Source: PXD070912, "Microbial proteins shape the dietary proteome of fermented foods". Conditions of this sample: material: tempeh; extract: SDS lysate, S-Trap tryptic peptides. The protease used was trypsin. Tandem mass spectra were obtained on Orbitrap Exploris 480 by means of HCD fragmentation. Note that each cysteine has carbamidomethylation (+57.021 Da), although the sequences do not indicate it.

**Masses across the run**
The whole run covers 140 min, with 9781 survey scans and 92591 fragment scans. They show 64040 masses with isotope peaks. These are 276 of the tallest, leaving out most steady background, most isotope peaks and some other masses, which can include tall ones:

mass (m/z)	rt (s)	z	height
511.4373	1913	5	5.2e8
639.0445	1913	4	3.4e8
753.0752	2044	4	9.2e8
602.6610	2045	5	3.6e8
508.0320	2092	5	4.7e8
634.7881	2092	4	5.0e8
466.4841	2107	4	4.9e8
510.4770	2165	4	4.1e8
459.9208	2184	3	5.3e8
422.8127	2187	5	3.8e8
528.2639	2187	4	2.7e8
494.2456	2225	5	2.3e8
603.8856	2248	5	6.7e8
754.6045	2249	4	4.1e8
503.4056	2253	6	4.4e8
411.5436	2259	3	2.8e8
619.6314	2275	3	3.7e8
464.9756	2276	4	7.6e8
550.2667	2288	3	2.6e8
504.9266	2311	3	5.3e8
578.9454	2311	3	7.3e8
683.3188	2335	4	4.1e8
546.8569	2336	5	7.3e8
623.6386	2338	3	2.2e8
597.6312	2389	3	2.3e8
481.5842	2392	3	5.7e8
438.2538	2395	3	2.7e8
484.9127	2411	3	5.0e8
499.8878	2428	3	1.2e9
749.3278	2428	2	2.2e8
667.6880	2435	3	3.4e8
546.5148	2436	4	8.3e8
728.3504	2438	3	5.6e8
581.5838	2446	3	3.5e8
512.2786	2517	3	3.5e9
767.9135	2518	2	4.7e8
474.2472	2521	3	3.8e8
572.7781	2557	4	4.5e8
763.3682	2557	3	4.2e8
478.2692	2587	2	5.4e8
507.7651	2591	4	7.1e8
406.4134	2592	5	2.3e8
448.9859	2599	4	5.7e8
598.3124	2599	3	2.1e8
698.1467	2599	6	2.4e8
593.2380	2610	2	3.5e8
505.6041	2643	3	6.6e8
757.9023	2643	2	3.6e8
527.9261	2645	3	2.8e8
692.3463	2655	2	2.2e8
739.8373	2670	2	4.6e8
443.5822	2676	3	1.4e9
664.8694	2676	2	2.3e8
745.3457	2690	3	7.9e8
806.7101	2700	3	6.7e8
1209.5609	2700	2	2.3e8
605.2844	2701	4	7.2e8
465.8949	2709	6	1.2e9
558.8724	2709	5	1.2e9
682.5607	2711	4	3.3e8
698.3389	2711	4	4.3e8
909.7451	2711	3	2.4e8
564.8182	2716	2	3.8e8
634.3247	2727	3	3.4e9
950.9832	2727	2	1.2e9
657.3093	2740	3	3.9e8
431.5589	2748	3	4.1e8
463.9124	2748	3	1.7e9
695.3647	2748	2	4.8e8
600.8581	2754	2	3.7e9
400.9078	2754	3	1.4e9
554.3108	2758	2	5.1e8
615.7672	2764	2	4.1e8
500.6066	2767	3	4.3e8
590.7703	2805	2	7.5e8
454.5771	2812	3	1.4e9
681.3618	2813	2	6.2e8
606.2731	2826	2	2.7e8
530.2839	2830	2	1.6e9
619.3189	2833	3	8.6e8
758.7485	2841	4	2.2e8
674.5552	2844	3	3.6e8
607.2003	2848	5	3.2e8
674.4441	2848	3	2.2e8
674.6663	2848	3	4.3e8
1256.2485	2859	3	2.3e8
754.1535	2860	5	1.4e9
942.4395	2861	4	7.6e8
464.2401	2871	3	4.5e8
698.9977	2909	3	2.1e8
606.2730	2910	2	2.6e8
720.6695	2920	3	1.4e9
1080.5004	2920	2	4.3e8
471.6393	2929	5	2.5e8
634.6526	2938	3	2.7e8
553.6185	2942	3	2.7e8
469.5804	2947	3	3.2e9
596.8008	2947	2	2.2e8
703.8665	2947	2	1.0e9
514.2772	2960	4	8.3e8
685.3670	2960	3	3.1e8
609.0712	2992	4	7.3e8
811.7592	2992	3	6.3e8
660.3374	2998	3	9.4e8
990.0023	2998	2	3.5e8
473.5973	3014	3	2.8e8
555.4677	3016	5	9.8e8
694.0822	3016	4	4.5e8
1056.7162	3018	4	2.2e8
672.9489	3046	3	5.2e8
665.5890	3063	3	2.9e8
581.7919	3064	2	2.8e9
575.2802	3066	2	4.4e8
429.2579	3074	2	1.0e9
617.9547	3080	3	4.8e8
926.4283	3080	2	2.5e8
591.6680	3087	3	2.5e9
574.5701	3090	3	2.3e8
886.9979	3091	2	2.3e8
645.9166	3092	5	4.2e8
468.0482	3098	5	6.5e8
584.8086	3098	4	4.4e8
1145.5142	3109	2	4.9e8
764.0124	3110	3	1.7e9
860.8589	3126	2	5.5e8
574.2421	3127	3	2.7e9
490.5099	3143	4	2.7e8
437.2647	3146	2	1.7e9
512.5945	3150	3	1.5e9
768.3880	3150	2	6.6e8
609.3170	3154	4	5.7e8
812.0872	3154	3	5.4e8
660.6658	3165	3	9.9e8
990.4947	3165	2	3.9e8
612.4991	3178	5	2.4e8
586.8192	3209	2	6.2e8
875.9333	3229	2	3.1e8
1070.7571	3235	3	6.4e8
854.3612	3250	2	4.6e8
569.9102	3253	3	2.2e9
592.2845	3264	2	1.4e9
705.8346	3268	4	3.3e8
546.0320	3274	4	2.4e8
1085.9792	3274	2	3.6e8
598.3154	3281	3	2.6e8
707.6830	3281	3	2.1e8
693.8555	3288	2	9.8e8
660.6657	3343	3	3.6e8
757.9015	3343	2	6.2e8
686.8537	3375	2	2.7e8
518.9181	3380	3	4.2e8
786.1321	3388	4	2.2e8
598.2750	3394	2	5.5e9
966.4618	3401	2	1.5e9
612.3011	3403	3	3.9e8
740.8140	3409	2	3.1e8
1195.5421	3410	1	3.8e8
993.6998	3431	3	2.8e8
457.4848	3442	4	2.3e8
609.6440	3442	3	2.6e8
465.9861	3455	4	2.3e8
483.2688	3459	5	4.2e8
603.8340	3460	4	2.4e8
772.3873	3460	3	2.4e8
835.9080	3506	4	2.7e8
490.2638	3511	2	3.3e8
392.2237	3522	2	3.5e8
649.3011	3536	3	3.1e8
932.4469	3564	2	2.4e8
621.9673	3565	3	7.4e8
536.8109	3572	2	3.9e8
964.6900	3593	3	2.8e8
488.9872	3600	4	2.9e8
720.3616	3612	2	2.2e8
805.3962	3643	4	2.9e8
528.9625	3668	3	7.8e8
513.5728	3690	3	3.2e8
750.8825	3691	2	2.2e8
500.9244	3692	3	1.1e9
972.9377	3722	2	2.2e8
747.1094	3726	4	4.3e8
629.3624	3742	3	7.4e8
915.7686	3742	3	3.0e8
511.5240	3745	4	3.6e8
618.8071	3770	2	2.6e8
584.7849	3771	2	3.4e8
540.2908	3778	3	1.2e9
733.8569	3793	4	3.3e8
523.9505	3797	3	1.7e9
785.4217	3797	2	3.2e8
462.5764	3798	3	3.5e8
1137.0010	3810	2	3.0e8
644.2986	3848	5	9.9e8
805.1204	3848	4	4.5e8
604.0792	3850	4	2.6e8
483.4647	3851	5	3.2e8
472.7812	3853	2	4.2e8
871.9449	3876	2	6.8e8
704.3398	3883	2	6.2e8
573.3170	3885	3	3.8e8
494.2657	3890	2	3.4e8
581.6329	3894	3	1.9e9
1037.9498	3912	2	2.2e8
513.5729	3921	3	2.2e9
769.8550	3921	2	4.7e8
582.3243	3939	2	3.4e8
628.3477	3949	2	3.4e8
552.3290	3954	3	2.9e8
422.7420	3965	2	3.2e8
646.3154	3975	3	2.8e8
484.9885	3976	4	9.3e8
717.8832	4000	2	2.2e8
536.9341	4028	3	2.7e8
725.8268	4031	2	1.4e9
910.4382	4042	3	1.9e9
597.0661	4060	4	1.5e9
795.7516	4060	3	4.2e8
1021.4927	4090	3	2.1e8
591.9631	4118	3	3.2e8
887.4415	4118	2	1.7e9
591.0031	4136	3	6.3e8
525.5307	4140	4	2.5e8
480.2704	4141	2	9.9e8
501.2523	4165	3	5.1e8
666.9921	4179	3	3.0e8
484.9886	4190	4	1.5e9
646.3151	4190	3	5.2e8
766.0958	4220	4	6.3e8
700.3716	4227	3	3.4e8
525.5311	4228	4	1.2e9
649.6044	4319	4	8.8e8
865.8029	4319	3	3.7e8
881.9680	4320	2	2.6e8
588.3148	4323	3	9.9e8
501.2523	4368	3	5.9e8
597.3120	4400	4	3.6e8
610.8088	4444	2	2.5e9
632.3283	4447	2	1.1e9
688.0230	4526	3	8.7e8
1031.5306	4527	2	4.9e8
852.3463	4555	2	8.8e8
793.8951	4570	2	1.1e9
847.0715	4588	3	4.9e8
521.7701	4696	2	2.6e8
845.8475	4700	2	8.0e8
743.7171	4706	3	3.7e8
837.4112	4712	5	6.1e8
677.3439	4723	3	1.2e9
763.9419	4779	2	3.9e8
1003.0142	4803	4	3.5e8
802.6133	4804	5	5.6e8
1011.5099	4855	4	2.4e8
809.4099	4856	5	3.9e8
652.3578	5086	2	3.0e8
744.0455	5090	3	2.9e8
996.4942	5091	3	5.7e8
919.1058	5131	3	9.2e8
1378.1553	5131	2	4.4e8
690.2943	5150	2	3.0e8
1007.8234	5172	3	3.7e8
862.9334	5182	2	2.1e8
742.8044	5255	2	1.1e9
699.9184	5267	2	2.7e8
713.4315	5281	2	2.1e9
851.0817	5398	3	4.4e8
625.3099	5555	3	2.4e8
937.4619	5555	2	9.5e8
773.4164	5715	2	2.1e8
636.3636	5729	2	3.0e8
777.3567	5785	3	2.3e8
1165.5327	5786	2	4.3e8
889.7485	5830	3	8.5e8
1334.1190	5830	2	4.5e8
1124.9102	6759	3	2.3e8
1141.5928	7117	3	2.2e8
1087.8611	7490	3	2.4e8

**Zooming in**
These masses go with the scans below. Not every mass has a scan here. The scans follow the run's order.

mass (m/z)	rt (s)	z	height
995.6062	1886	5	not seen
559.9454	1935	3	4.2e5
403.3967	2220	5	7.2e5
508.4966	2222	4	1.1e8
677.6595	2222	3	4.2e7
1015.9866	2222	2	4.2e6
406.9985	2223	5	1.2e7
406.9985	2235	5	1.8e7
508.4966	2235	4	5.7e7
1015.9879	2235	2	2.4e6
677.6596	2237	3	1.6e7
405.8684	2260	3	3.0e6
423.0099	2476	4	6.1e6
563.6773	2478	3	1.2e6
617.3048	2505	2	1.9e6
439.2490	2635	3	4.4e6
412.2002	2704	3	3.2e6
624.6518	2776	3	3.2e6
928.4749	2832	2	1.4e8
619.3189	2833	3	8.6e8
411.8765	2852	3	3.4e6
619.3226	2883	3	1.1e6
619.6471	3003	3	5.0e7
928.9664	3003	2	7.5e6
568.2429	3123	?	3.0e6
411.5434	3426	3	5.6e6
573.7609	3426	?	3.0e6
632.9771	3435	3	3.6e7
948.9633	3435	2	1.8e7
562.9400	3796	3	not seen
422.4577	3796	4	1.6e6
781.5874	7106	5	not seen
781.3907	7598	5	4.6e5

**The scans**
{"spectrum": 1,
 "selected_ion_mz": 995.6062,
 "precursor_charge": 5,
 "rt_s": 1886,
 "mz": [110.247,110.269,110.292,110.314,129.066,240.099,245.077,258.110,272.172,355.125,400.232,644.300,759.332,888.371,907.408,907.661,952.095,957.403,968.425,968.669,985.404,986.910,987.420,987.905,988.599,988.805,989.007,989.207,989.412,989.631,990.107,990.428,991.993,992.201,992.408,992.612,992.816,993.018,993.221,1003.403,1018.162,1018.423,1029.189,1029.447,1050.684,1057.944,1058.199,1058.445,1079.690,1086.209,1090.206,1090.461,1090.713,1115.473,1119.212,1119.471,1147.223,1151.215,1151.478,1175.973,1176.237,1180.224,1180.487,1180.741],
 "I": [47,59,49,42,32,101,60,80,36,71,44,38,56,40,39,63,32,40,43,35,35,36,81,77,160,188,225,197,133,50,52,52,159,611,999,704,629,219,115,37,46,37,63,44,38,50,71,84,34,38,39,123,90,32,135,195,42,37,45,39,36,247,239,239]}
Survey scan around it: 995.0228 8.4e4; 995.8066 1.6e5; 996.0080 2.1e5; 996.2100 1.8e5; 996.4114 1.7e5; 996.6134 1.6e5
Sequences that fit: no reliable match

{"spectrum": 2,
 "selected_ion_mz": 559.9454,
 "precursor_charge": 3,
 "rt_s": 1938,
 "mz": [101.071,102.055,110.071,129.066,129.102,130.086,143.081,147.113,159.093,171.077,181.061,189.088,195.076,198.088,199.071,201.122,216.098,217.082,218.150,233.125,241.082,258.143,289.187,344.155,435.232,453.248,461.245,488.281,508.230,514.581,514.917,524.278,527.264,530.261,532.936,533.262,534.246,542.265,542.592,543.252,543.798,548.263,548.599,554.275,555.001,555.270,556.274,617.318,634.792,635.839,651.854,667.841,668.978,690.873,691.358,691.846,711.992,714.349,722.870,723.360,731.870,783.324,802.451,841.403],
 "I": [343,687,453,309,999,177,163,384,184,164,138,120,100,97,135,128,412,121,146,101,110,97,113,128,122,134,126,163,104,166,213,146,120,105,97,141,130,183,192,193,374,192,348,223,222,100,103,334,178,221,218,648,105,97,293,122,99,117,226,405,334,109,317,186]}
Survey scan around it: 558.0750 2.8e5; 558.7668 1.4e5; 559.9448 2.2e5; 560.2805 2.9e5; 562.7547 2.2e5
Sequences that fit:
- TNQTM[+15.9949]GNIGEKAQAAK (near certain)
Labelled peaks: immonium Q 101.071 | immonium E 102.055 | y1-H2O+ 129.102 | y1-NH3+ 130.086 | y1+ 147.113 | b2-H2O+ 198.088 | b2-NH3+ 199.071 | y2-NH3+ 201.122 | b2+ 216.098 | y2+ 218.150 | y3+ 289.187 | b3+ 344.155 | y5+ 488.281 | y11++ 543.798 | precursor-NH3+++ 554.275 | y12++ 617.318 | y13-CH4SO++ 635.839 | y13++ 667.841 | y14-H2O++ 722.870 | y14-NH3++ 723.360 | y14++ 731.870 | y8+ 802.451

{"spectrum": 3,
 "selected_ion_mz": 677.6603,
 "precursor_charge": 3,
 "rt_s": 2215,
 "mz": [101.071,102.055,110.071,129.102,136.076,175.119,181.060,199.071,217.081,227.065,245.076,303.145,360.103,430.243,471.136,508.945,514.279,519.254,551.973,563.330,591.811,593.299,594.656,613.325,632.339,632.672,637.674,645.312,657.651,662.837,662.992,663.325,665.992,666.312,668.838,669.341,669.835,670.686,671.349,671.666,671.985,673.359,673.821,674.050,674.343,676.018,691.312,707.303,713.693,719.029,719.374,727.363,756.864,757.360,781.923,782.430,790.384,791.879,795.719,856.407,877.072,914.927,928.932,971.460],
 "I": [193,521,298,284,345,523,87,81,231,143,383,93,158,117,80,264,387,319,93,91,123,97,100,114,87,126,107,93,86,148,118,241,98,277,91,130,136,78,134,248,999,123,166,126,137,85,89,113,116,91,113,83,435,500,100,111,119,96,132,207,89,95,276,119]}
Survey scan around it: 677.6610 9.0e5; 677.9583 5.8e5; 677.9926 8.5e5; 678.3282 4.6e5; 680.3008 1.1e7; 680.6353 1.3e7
Sequences that fit:
- YREEELHNLRGDGTGER (very likely)
Labelled peaks: immonium E 102.055 | immonium H 110.071 | immonium Y 136.076 | y1+ 175.119 | b2-NH3+ 303.145 | y5+ 519.254 | y12++ 662.837 | precursor-H2O+++ 671.666 | precursor-NH3+++ 671.985 | y7+ 691.312 | b5+ 707.303 | y13++ 727.363 | b12++ 756.864 | b12++ iso1 757.360 | y14++ 791.879 | y15++ 856.407 | b16++ 928.932

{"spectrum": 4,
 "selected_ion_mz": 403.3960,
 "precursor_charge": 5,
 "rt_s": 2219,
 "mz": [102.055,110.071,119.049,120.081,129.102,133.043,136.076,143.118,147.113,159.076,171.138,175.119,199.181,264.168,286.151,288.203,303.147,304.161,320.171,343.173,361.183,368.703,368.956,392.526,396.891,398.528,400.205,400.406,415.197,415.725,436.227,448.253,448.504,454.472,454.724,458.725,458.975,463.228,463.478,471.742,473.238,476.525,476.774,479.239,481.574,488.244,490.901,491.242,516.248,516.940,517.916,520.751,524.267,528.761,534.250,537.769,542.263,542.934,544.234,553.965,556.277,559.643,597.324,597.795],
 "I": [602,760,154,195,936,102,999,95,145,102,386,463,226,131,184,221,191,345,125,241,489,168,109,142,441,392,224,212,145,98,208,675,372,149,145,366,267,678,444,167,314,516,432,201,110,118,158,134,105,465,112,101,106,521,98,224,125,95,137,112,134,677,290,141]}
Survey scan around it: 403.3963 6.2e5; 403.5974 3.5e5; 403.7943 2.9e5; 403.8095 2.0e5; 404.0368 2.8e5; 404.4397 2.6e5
Sequences that fit:
- YREEELHNLRGDGT[-18.0106]GER (toss-up)
- YREEELHNLRGD[-18.0106]GTGER (long shot)
- YREEELHNLRGDGTGE[-18.0106]R (long shot)
Too few site-determining ions to place the modification firmly.
Labelled peaks (best match): immonium E 102.055 | immonium H 110.071 | immonium Y 136.076 | y1+ 175.119 | y2-H2O+ 286.151 | b2-NH3+ 303.147 | y2+ 304.161 | b2+ 320.171 | y3-H2O+ 343.173 | y3+ 361.183 | y11+++ 398.528 | y8++ 415.197 | y12+++ 436.227 | y9-NH3++ 463.228 | y9++ 471.742 | y13+++ 479.239 | y10++ 528.761 | internal REEE 544.234

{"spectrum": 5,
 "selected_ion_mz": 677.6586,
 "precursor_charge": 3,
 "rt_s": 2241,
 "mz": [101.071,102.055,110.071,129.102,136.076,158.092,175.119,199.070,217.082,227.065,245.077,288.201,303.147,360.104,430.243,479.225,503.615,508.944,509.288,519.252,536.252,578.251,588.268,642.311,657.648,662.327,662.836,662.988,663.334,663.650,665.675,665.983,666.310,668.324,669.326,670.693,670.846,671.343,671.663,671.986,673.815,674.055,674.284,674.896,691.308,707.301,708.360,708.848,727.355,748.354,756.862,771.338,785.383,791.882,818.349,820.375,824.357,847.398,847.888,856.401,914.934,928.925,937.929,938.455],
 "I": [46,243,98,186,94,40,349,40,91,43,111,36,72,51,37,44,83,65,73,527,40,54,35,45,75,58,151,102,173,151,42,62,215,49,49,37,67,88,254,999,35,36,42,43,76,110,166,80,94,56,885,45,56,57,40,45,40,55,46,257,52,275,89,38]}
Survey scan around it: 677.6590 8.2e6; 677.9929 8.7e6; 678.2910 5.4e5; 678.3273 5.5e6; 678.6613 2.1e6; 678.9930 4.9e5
The same precursor as scan 3 and at about the same time. Recurring here: that scan's b16++, y1+, y5+, y7+, y12++, y13++, y14++ and y15++.
Sequences that fit:
- YREEELHNLRGDGTGER (near certain)
Labelled peaks: immonium E 102.055 | immonium H 110.071 | immonium Y 136.076 | y1-NH3+ 158.092 | y1+ 175.119 | b2-NH3+ 303.147 | b7++ 479.225 | y5+ 519.252 | b8++ 536.252 | b4+ 578.251 | b10-NH3++ 662.327 | y12++ 662.836 | y12++ iso1 663.334 | b10++ 670.846 | b10++ iso1 671.343 | precursor-H2O+++ 671.663 | precursor-NH3+++ 671.986 | y7-NH3+ 674.284 | y7+ 691.308 | b5+ 707.301 | y13++ 727.355 | b12-NH3++ 748.354 | b12++ 756.862 | b13++ 785.383 | y14++ 791.882 | b6+ 820.375 | y8+ 847.398 | y15-NH3++ 847.888 | y15++ 856.401 | b16++ 928.925

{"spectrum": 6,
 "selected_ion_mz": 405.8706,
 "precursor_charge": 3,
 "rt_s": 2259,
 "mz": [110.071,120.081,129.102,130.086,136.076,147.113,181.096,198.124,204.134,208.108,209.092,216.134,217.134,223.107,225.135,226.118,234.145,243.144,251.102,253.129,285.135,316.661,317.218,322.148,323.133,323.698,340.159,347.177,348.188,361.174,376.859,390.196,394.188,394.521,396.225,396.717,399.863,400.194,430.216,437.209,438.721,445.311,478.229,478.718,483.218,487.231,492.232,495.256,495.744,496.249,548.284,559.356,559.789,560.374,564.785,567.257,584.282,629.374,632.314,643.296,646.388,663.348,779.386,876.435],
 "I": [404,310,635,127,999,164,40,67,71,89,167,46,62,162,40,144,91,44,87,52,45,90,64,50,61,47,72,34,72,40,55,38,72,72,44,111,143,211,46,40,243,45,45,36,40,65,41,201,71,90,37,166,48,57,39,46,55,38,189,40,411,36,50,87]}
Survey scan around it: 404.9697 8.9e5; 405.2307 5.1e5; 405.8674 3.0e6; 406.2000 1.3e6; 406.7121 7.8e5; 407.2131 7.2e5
Sequences that fit:
- N[-17.0265]KNPFHFNSK (very likely)
- NKN[-17.0265]PFHFNSK (long shot)
Too few site-determining ions to place the modification firmly.
Labelled peaks (best match): immonium H 110.071 | immonium F 120.081 | y1-H2O+ 129.102 | y1-NH3+ 130.086 | y1+ 147.113 | a2+ 198.124 | b2-H2O+ 208.108 | b2-NH3+ 209.092 | y2-H2O+ 216.134 | b2+ 226.118 | y2+ 234.145 | internal KN 243.144 | internal FH 285.135 | y5++ 316.661 | b3-H2O+ 322.148 | b3-NH3+ 323.133 | b3+ 340.159 | y3+ 348.188 | b6++ 361.174 | y6++ 390.196 | precursor-H2O+++ 399.863 | precursor-NH3+++ 400.194 | y7++ 438.721 | y4-NH3+ 478.229 | b8-NH3++ 483.218 | y8-NH3++ 487.231 | y4+ 495.256 | y8++ 495.744 | y9++ 559.789 | b5-NH3+ 567.257 | b5+ 584.282 | y5+ 632.314 | internal PFHFN 643.296 | y6+ 779.386 | y7+ 876.435

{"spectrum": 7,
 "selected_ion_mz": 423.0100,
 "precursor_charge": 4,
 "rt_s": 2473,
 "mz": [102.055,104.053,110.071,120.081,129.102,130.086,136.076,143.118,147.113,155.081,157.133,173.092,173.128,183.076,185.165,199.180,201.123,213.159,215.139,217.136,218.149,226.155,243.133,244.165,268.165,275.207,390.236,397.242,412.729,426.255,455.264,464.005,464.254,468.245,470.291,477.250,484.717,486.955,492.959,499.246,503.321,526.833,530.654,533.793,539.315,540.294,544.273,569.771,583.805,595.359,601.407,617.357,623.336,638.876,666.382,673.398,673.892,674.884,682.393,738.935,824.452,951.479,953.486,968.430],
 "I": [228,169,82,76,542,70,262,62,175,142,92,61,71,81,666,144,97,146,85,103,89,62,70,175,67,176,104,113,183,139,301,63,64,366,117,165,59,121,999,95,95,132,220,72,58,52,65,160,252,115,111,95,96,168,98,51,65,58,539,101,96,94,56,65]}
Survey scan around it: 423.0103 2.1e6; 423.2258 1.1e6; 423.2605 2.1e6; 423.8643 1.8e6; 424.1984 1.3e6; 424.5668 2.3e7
Sequences that fit:
- VILSSHLGRPKGVTPK (near certain)
Labelled peaks: immonium H 110.071 | y1-H2O+ 129.102 | y1-NH3+ 130.086 | y1+ 147.113 | internal LS-CO 173.128 | a2+ 185.165 | internal LS 201.123 | b2+ 213.159 | y2-H2O+ 226.155 | y2+ 244.165 | y11+++ 397.242 | y12+++ 426.255 | y13+++ 455.264 | y9++ 470.291 | y14+++ 492.959 | y10++ 526.833 | y15+++ 530.654 | y11++ 595.359 | y12++ 638.876 | y13++ 682.393 | y14++ 738.935
Apparently also in the isolation window: EAIEGTYIDKK [z=3] - y2+ 275.207 | y3+ 390.236 | y4+ 503.321 | y5+ 666.382 | y7+ 824.452 | y8+ 953.486

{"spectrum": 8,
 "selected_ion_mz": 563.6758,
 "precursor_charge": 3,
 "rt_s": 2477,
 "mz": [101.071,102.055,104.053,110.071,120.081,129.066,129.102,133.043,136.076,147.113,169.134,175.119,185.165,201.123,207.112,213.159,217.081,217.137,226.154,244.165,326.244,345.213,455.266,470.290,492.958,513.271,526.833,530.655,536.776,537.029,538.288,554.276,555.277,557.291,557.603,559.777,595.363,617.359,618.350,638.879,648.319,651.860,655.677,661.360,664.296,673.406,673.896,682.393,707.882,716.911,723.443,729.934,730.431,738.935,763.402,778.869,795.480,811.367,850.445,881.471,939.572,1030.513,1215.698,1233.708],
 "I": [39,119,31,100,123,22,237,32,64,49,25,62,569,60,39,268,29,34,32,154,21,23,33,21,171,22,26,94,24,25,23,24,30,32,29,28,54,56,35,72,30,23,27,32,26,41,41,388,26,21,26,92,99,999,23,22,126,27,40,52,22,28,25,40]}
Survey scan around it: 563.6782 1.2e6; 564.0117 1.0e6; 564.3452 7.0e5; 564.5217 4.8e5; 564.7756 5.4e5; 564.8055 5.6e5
The same neutral mass as scan 7, in a different charge state and at about the same time. The peaks in common include scan 7's y10++, y11++, y12++, y13++, y13+++, y14++, y14+++ and y15+++.
Sequences that fit:
- VILSSHLGRPKGVTPK (near certain)
Labelled peaks: immonium H 110.071 | y1-H2O+ 129.102 | y1+ 147.113 | a2+ 185.165 | internal LS 201.123 | b2+ 213.159 | y2-H2O+ 226.154 | y2+ 244.165 | b3+ 326.244 | y3+ 345.213 | y13+++ 455.266 | y9++ 470.290 | y14+++ 492.958 | y10++ 526.833 | y15+++ 530.655 | y11++ 595.363 | y12++ 638.879 | y13++ 682.393 | y14-H2O++ 729.934 | y14-H2O++ iso1 730.431 | y14++ 738.935 | y15++ 795.480 | y9+ 939.572

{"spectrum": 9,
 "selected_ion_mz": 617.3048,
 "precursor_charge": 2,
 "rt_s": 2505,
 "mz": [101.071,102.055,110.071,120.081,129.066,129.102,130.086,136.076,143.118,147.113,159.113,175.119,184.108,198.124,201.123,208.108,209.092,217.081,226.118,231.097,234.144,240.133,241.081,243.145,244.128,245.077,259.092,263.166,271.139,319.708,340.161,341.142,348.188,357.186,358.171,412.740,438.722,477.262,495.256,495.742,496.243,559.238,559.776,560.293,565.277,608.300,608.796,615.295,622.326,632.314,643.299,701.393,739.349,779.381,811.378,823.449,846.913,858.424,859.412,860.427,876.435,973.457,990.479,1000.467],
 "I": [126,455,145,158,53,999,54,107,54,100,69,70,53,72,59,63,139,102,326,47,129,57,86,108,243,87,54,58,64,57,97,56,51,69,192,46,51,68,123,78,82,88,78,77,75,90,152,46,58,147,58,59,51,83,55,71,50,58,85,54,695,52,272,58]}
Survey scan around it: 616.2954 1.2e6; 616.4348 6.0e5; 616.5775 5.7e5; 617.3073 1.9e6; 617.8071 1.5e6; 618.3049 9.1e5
Against scan 6, the neutral mass is about 18.01 Da heavier. Recurring here: scan 6's y2+, y3+, y4+, y5+, y6+, y7+, y7++ and y8++. Shifted by that mass: that scan's b2+ to 244.128, b3+ to 358.171.
Sequences that fit:
- N[+0.9840]KNPFHFNSK (near certain)
Labelled peaks: immonium H 110.071 | immonium F 120.081 | y1-H2O+ 129.102 | y1-NH3+ 130.086 | y1+ 147.113 | b2-H2O+ 226.118 | y2+ 234.144 | internal KN 243.145 | b2+ 244.128 | b3-H2O+ 340.161 | b3-NH3+ 341.142 | y3+ 348.188 | b3+ 358.171 | y7++ 438.722 | y4+ 495.256 | y8++ 495.742 | y8++ iso1 496.243 | precursor-H2O++ 608.300 | precursor-NH3++ 608.796 | y5+ 632.314 | internal PFHFN 643.299 | b6+ 739.349 | y6+ 779.381 | y7-H2O+ 858.424 | y7-NH3+ 859.412 | y7+ 876.435 | y8-NH3+ 973.457 | y8+ 990.479 | b8+ 1000.467

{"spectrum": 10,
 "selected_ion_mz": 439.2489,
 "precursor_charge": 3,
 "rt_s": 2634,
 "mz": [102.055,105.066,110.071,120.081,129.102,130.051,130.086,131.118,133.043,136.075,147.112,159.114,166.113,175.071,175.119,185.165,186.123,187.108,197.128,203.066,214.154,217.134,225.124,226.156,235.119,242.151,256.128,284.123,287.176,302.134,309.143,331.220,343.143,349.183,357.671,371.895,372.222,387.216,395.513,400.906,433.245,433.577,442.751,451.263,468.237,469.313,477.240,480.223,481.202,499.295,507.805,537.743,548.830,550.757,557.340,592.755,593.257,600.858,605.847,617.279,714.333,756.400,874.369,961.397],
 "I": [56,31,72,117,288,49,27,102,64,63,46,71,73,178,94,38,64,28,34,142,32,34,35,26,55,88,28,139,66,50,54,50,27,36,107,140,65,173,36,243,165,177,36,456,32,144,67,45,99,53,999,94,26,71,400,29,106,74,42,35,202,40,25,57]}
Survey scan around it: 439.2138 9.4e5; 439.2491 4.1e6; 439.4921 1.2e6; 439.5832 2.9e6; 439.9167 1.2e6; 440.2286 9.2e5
Sequences that fit:
- DSVLKAELERR (near certain)
Labelled peaks: immonium E 102.055 | internal SV-CO 159.114 | y2++ 166.113 | a2+ 175.071 | y1+ 175.119 | internal SV 187.108 | b2+ 203.066 | b3-H2O+ 284.123 | y4++ 287.176 | b3+ 302.134 | y2+ 331.220 | y9+++ 371.895 | y6++ 387.216 | y10+++ 400.906 | precursor-H2O+++ 433.245 | precursor-NH3+++ 433.577 | y7-NH3++ 442.751 | y7++ 451.263 | y8-NH3++ 499.295 | y8++ 507.805 | y9-NH3++ 548.830 | y9++ 557.340 | y10++ 600.858 | y6-NH3+ 756.400

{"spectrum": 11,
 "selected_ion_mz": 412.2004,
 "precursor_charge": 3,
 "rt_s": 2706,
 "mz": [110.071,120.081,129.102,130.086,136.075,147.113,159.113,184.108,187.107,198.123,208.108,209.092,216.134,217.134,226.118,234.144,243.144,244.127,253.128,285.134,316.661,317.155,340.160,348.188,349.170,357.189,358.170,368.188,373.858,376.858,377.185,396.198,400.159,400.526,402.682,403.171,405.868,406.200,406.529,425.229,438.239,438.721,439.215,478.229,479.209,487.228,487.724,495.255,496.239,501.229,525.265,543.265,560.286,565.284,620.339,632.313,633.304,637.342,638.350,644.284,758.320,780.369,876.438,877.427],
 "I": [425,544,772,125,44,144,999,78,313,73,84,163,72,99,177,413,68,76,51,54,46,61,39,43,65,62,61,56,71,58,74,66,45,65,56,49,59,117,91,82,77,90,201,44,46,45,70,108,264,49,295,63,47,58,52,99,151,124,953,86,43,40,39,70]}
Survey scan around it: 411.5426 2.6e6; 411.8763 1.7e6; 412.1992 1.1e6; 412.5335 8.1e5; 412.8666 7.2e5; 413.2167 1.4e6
Relative to scan 9, this peptide measures about 0.98 Da heavier. Shared peaks include scan 9's b3+, y1+ and y2+. Shifted by that mass: that scan's y3+ to 349.170, y4+ to 496.239, y5+ to 633.304, y6+ to 780.369, y7+ to 877.427.
Sequences that fit:
- NKN[+0.9840]PFHFN[+0.9840]SK (toss-up)
- N[+0.9840]KNPFHFN[+0.9840]SK (toss-up)
Too few site-determining ions to place the modification firmly.
Labelled peaks (best match): immonium H 110.071 | immonium F 120.081 | y1-H2O+ 129.102 | y1-NH3+ 130.086 | y1+ 147.113 | y2-H2O+ 216.134 | b2-NH3+ 226.118 | y2+ 234.144 | b2+ 243.144 | y5++ 317.155 | b3-H2O+ 340.160 | y3+ 349.170 | b3+ 358.170 | internal HFN[+0.9840] 400.159 | precursor-H2O+++ 406.200 | precursor-NH3+++ 406.529 | y7++ 439.215 | y4-H2O+ 478.229 | y4-NH3+ 479.209 | y8-H2O++ 487.724 | y4+ 496.239 | b8++ 501.229 | y5+ 633.304 | internal PFHFN[+0.9840] 644.284 | y6+ 780.369 | y7+ 877.427

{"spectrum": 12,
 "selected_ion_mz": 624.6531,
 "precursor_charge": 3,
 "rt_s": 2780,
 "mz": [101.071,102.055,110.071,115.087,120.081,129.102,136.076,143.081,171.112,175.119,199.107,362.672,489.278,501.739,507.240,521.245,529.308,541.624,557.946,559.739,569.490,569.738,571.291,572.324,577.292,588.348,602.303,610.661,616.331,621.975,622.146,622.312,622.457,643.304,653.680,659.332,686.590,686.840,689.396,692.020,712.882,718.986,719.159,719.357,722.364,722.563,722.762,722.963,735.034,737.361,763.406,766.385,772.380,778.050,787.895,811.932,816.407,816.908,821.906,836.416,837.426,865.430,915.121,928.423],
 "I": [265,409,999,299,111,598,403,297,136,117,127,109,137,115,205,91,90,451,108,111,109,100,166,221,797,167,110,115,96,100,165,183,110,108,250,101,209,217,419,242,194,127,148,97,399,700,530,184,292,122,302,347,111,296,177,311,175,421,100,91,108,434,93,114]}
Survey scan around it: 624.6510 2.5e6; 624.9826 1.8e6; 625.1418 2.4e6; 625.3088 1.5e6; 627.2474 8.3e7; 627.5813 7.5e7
Sequences that fit:
- AAPTGNERCP[+15.9949]LTVVQSR (likely)
Labelled peaks: immonium Q 101.071 | immonium E 102.055 | a2+ 115.087 | b2+ 143.081 | y1+ 175.119 | y4+ 489.278 | y15+++ 577.292 | y5+ 588.348 | y10++ 616.331 | y6+ 689.396 | y13++ 766.385 | y14++ 816.908 | y15++ 865.430

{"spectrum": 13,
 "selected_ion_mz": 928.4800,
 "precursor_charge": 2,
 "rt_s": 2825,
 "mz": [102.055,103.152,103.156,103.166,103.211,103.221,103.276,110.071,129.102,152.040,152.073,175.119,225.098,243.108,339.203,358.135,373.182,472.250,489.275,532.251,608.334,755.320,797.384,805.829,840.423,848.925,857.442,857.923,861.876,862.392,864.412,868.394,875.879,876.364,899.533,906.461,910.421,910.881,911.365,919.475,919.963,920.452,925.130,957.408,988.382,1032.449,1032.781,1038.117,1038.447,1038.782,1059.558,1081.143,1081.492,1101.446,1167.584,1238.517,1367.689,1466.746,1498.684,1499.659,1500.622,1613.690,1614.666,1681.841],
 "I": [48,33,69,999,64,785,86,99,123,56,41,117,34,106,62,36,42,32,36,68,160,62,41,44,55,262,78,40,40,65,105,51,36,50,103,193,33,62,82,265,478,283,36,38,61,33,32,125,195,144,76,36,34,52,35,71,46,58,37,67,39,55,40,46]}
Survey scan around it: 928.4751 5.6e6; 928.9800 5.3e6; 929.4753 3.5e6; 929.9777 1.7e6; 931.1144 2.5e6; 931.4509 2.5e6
Sequences that fit:
- AAPTGNERCPLTVVQSR (very likely)
Labelled peaks: immonium E 102.055 | y1+ 175.119 | y3-NH3+ 373.182 | y4-NH3+ 472.250 | y4+ 489.275 | y10++ 608.334 | b8+ 797.384 | y15-NH3++ 848.925 | y15++ 857.442 | y8+ 899.533 | precursor-H2O++ 919.475 | precursor-NH3++ 919.963 | b9+ 957.408 | y9+ 1059.558 | b13+ 1367.689 | b14+ 1466.746 | b16+ 1681.841

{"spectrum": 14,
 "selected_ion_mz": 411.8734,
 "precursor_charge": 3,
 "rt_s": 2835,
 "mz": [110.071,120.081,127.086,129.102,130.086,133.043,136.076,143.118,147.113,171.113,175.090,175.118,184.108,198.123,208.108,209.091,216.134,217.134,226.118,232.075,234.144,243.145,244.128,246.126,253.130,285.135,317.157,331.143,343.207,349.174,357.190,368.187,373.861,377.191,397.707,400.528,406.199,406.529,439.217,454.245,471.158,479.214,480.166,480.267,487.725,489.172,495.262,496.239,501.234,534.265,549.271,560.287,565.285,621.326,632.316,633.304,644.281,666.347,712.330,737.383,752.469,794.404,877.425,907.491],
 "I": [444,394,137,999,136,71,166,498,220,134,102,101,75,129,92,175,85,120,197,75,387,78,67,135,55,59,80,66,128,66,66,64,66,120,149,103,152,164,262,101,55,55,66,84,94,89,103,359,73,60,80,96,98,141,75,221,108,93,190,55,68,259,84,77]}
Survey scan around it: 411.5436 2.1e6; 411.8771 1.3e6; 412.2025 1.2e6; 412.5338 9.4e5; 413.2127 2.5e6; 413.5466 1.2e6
Sequences that fit:
- NKNPFHFN[+0.9840]SK (near certain)
Labelled peaks: immonium H 110.071 | immonium F 120.081 | y1-H2O+ 129.102 | y1-NH3+ 130.086 | y1+ 147.113 | y3++ 175.090 | y2-H2O+ 216.134 | b2-NH3+ 226.118 | y2+ 234.144 | b2+ 243.145 | y5++ 317.157 | y3+ 349.174 | b3+ 357.190 | y9+++ 373.861 | precursor-NH3+++ 406.199 | y7++ 439.217 | b4+ 454.245 | y4-NH3+ 479.214 | y8-NH3++ 487.725 | y4+ 496.239 | y9++ 560.287 | y5+ 633.304 | y7+ 877.425

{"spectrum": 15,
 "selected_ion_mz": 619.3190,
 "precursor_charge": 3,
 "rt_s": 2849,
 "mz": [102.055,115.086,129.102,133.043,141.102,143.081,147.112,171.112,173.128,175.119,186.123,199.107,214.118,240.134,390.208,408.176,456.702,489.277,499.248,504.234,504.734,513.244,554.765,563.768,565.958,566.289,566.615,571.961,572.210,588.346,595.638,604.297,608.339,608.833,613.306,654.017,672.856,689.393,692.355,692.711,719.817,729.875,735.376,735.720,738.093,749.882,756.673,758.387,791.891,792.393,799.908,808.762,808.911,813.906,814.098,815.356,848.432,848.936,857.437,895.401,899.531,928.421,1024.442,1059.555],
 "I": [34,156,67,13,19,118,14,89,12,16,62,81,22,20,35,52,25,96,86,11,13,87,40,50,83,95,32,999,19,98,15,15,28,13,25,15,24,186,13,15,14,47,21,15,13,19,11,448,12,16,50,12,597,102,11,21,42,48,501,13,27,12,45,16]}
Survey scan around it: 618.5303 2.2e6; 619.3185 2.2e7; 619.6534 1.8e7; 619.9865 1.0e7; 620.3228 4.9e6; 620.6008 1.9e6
The same neutral mass as scan 13, at another charge and at about the same time. The peaks in common include scan 13's y1+, y4+, y8+, y9+, y10++ and y15++.
Sequences that fit:
- AAPTGNERCPLTVVQSR (near certain)
Labelled peaks: immonium E 102.055 | a2+ 115.086 | immonium C(cam) 133.043 | b2+ 143.081 | internal PT-CO 171.112 | y1+ 175.119 | internal PT 199.107 | b3+ 240.134 | y3+ 390.208 | y4+ 489.277 | y15+++ 571.961 | y5+ 588.346 | y16+++ 595.638 | y10++ 608.339 | y11++ 672.856 | y6+ 689.393 | y12++ 729.875 | y13++ 758.387 | y14-H2O++ 799.908 | y14++ 808.911 | y15-H2O++ 848.432 | y15-H2O++ iso1 848.936 | y15++ 857.437 | y8+ 899.531 | y9+ 1059.555

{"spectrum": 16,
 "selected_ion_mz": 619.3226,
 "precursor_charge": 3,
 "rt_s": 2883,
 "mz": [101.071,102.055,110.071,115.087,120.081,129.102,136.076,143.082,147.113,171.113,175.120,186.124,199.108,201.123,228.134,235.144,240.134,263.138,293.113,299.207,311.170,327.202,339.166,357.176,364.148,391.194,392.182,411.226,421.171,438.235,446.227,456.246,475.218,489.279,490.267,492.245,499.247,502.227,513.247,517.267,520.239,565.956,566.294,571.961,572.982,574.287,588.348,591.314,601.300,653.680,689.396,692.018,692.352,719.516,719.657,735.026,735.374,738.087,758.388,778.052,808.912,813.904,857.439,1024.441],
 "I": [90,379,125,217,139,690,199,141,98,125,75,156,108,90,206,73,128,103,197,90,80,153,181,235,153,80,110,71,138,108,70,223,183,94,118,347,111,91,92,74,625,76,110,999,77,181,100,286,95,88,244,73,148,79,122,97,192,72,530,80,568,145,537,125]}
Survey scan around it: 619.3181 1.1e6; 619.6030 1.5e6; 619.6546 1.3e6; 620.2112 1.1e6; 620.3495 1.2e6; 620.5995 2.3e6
The same neutral mass as scan 13, in a different charge state. The peaks in common include that scan's y1+, y4+ and y15++.
Sequences that fit:
- AAPTGNERCPLTVVQSR (very likely)
Labelled peaks: immonium Q 101.071 | immonium E 102.055 | a2+ 115.087 | b2+ 143.082 | y1+ 175.120 | b3+ 240.134 | internal VVQ 327.202 | y4+ 489.279 | y15+++ 571.961 | y5+ 588.348 | y6+ 689.396 | y13++ 758.388 | y14++ 808.912 | y15++ 857.439

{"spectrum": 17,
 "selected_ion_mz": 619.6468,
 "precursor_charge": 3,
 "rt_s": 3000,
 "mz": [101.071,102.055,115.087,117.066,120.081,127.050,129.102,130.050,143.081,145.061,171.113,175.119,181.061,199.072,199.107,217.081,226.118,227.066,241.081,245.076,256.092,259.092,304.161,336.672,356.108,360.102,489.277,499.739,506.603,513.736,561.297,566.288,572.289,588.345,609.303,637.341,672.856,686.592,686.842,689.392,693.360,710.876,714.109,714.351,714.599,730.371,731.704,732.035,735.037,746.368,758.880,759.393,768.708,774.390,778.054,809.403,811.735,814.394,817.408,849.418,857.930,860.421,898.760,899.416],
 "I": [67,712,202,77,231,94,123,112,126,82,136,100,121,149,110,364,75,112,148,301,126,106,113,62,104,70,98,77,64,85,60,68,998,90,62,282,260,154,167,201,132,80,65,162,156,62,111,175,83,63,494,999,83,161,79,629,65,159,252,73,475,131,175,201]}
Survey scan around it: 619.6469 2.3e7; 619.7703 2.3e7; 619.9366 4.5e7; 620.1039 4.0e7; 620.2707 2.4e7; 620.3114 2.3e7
Compared with scan 16, the neutral mass is about 0.97 Da heavier. The peaks in common include that scan's b2+, y1+, y4+, y5+ and y6+. Shifted by that mass, divided by the ion's charge: that scan's y13++ to 758.880, y14++ to 809.403, y15++ to 857.930, y15+++ to 572.289.
Sequences that fit:
- AAPTGN[+0.9840]ERCPLTVVQSR (near certain)
Labelled peaks: immonium Q 101.071 | immonium E 102.055 | a2+ 115.087 | b2+ 143.081 | y1+ 175.119 | y4+ 489.277 | y15+++ 572.289 | y5+ 588.345 | y11++ 672.856 | y6+ 689.392 | y12++ 730.371 | y13++ 758.880 | y14++ 809.403 | y15-NH3++ 849.418 | y15++ 857.930

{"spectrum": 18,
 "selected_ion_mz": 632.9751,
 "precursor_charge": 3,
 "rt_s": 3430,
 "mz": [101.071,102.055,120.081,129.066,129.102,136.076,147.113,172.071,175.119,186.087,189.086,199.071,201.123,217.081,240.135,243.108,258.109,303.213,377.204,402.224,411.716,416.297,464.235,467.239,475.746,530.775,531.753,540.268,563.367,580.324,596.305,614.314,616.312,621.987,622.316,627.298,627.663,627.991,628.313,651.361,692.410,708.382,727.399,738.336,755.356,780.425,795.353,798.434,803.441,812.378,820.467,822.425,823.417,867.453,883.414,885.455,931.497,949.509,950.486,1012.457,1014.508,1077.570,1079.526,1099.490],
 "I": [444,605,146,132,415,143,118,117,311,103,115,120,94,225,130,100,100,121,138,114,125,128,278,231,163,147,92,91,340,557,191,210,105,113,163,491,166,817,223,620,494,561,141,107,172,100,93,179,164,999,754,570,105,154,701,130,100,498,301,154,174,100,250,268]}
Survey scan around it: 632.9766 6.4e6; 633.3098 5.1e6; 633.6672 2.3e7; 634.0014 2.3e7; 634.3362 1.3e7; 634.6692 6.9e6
Sequences that fit:
- EKLQDIASEAGQYSTEK (near certain)
Labelled peaks: immonium Q 101.071 | a1+ 102.055 | y1-H2O+ 129.102 | immonium Y 136.076 | y1+ 147.113 | b2-H2O+ 240.135 | internal EAG 258.109 | y3+ 377.204 | y4+ 464.235 | b5-H2O+ 596.305 | b5+ 614.314 | y5+ 627.298 | b6+ 727.399 | y6-NH3+ 738.336 | y6+ 755.356 | b7-H2O+ 780.425 | y7-NH3+ 795.353 | b7+ 798.434 | y7+ 812.378 | b8-H2O+ 867.453 | y8+ 883.414 | y9+ 1012.457 | b9+ 1014.508 | y10+ 1099.490

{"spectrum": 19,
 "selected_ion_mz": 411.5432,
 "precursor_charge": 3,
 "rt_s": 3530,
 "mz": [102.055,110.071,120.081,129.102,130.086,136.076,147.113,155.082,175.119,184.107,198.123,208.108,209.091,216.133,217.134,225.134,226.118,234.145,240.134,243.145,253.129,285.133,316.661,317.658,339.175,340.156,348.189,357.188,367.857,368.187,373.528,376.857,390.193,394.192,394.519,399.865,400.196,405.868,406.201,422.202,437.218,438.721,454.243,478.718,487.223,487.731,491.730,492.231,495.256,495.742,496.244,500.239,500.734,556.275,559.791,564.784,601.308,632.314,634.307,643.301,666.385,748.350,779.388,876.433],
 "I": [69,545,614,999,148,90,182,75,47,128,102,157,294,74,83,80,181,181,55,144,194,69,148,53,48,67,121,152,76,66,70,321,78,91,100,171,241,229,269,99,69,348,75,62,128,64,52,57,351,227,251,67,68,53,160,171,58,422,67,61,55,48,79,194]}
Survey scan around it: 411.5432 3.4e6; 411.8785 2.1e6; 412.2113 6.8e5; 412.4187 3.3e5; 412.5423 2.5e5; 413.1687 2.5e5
Against scan 9, the neutral mass is about 0.99 Da lighter. The peaks in common include that scan's y2+, y3+, y4+, y5+, y6+, y7+, y7++ and y8++. Moved by the same mass: that scan's b2+ to 243.145, b3+ to 357.188.
Sequences that fit:
- NKNPFHFNSK (near certain)
Labelled peaks: immonium H 110.071 | immonium F 120.081 | y1-H2O+ 129.102 | y1-NH3+ 130.086 | y1+ 147.113 | y2-H2O+ 216.133 | b2-H2O+ 225.134 | b2-NH3+ 226.118 | y2+ 234.145 | b2+ 243.145 | internal FH 285.133 | y5++ 316.661 | b3-H2O+ 339.175 | y3+ 348.189 | b3+ 357.188 | y9+++ 373.528 | y6++ 390.193 | precursor-NH3+++ 405.868 | precursor-NH3+++ iso1 406.201 | b4-NH3+ 437.218 | y7++ 438.721 | b4+ 454.243 | b8-NH3++ 491.730 | b8-NH3++ iso1 492.231 | y4+ 495.256 | y8++ 495.742 | y8++ iso1 496.244 | b8++ 500.239 | y9++ 559.791 | b5+ 601.308 | y5+ 632.314 | internal PFHFN 643.301 | y6+ 779.388 | y7+ 876.433

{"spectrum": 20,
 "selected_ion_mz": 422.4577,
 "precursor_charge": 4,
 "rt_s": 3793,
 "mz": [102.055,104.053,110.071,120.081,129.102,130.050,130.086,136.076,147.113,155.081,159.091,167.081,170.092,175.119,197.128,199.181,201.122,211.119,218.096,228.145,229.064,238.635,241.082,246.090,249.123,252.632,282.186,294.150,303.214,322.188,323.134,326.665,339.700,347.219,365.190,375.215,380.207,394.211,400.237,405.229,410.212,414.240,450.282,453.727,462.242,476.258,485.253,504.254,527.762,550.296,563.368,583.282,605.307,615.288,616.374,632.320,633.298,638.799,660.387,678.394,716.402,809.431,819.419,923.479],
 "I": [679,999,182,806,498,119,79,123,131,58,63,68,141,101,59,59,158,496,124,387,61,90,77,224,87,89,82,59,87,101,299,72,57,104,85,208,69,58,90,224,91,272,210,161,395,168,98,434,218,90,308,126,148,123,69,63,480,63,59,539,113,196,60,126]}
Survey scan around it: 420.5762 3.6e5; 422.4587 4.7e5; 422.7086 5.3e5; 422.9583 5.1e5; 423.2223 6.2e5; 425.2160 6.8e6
Sequences that fit:
- ARFEEMNMDLFRK (near certain)
Labelled peaks: immonium E 102.055 | immonium M 104.053 | immonium F 120.081 | y1-H2O+ 129.102 | y1-NH3+ 130.086 | y1+ 147.113 | b2-NH3+ 211.119 | internal MN-CO 218.096 | b2+ 228.145 | internal MN 246.090 | b4++ 252.632 | y4++ 282.186 | y2+ 303.214 | y5++ 339.700 | a3+ 347.219 | b3+ 375.215 | y3+ 450.282 | y7-NH3++ 453.727 | y7++ 462.242 | a4+ 476.258 | b4+ 504.254 | y8++ 527.762 | y4+ 563.368 | y9-H2O++ 583.282 | a5+ 605.307 | b5-H2O+ 615.288 | b5+ 633.298 | y5-H2O+ 660.387 | y5+ 678.394 | y6+ 809.431 | y7+ 923.479

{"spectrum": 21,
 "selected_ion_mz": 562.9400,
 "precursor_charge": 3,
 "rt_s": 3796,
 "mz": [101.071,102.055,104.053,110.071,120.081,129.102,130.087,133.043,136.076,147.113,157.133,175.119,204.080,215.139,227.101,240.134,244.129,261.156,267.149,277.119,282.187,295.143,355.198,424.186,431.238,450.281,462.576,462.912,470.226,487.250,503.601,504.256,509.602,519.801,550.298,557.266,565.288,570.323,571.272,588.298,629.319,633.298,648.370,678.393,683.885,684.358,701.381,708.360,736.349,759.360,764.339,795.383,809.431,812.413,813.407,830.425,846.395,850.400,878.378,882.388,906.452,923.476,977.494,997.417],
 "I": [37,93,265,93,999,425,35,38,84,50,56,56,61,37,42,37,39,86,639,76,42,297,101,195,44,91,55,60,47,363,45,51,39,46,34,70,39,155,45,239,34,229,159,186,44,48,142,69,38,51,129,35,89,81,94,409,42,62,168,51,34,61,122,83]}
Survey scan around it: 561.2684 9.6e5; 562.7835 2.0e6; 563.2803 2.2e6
Same neutral mass as scan 20, in a different charge state and at about the same time. The peaks in common include scan 20's b4+, b5+, y1+, y3+, y4++, y5+, y6+ and y7+.
Sequences that fit:
- ARFEEMNMDLFRK (near certain)
Labelled peaks: immonium E 102.055 | immonium M 104.053 | immonium F 120.081 | y1-H2O+ 129.102 | y1-NH3+ 130.087 | y1+ 147.113 | y4++ 282.187 | y3+ 450.281 | b4+ 504.256 | precursor-NH3+++ 557.266 | b5+ 633.298 | y5+ 678.393 | a6+ 736.349 | b6+ 764.339 | y6+ 809.431 | b7+ 878.378 | y7-NH3+ 906.452 | y7+ 923.476

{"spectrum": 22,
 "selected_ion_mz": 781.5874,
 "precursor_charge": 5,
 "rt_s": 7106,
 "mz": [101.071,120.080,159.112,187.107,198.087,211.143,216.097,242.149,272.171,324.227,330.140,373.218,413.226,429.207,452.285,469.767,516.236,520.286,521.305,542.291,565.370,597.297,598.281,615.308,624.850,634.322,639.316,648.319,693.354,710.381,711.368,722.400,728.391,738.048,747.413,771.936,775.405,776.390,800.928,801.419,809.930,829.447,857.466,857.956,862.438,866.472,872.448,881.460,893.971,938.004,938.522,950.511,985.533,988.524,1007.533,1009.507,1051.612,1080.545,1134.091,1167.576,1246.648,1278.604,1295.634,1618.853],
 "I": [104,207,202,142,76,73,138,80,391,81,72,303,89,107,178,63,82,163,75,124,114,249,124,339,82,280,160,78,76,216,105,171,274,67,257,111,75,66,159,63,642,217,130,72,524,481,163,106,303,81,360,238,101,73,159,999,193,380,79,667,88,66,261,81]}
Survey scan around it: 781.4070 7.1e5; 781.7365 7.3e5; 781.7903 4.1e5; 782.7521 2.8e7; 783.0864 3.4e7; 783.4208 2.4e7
Sequences that fit:
- GKHQQEEENEGGSILSGFTLEFLEHAFSVDKQIAK via the M+1 peak (long shot)
- GKHQQEEEN[+0.9840]EGGSILSGFTLEFLEHAFSVDKQIAK (long shot)
- GKHQ[+0.9840]QEEENEGGSILSGFTLEFLEHAFSVDKQIAK (long shot)
- GKHQQ[+0.9840]EEENEGGSILSGFTLEFLEHAFSVDKQIAK (long shot)
Labelled peaks (best match): immonium Q 101.071 | immonium F 120.080 | y15-H2O++ 872.448 | y15++ 881.460 | y16++ 938.004 | y17++ 988.524 | y20++ 1134.091

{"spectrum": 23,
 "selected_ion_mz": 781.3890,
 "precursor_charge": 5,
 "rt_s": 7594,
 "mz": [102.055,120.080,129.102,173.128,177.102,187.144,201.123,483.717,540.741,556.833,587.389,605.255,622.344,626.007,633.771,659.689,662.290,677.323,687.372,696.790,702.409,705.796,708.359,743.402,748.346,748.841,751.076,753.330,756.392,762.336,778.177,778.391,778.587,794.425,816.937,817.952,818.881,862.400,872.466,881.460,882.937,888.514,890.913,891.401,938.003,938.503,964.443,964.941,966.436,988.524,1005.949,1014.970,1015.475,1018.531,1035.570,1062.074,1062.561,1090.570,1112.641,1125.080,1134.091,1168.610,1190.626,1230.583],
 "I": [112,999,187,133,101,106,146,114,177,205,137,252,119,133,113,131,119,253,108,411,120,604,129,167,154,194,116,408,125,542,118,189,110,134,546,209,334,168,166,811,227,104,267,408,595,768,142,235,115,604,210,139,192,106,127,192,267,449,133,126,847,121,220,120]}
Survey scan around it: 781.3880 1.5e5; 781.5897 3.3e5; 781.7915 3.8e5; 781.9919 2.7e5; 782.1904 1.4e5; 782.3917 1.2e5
Sequences that fit:
- GKHQQEEENEGGSILSGFTLEFLEHAFSVDKQIAK (near certain)
Labelled peaks: immonium E 102.055 | immonium F 120.080 | y1-H2O+ 129.102 | y2-NH3+ 201.123 | b8++ 483.717 | b9++ 540.741 | y5+ 587.389 | b10++ 605.255 | y11++ 622.344 | b11++ 633.771 | b12++ 662.290 | b13-H2O++ 696.790 | y6+ 702.409 | b13++ 705.796 | y13++ 743.402 | b14-H2O++ 753.330 | y20+++ 756.392 | b14++ 762.336 | y14++ 816.937 | b15++ 818.881 | b16++ 862.400 | y15-H2O++ 872.466 | y15++ 881.460 | y8+ 888.514 | b17++ 890.913 | y16++ 938.003 | y16++ iso1 938.503 | b18++ 964.443 | b18++ iso1 964.941 | b8+ 966.436 | y17++ 988.524 | b19-H2O++ 1005.949 | b19++ 1014.970 | b19++ iso1 1015.475 | y9+ 1035.570 | y18++ 1062.074 | y19++ 1090.570 | y20-H2O++ 1125.080 | y20++ 1134.091 | y21++ 1190.626

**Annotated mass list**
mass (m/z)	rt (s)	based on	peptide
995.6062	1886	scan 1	no label
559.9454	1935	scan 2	TNQTM[+15.9949]GNIGEKAQAAK
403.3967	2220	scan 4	YREEELHNLRGDGT[-18.0106]GER (site uncertain)
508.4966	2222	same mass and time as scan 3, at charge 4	YREEELHNLRGDGTGER
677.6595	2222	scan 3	YREEELHNLRGDGTGER
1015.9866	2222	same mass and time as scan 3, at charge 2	YREEELHNLRGDGTGER
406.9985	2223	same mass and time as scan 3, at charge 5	YREEELHNLRGDGTGER
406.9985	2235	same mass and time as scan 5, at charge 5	YREEELHNLRGDGTGER
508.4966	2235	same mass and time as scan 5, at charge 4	YREEELHNLRGDGTGER
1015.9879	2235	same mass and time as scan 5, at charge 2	YREEELHNLRGDGTGER
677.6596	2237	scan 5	YREEELHNLRGDGTGER
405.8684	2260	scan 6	N[-17.0265]KNPFHFNSK (site uncertain)
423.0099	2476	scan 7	VILSSHLGRPKGVTPK
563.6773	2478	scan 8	VILSSHLGRPKGVTPK
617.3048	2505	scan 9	N[+0.9840]KNPFHFNSK
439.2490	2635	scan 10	DSVLKAELERR
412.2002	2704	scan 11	NKN[+0.9840]PFHFN[+0.9840]SK (site uncertain)
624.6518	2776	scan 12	AAPTGNERCP[+15.9949]LTVVQSR (uncertain)
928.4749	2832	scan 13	AAPTGNERCPLTVVQSR
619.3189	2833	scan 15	AAPTGNERCPLTVVQSR
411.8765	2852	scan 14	NKNPFHFN[+0.9840]SK
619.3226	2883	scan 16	AAPTGNERCPLTVVQSR
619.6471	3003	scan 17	AAPTGN[+0.9840]ERCPLTVVQSR
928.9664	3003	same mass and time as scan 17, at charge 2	AAPTGN[+0.9840]ERCPLTVVQSR
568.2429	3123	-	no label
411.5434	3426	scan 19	NKNPFHFNSK
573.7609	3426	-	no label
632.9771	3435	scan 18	EKLQDIASEAGQYSTEK
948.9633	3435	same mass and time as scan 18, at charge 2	EKLQDIASEAGQYSTEK
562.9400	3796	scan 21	ARFEEMNMDLFRK
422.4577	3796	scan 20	ARFEEMNMDLFRK
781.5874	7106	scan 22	GKHQQEEENEGGSILSGFTLEFLEHAFSVDKQIAK via the M+1 peak (only a guess)
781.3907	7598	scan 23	GKHQQEEENEGGSILSGFTLEFLEHAFSVDKQIAK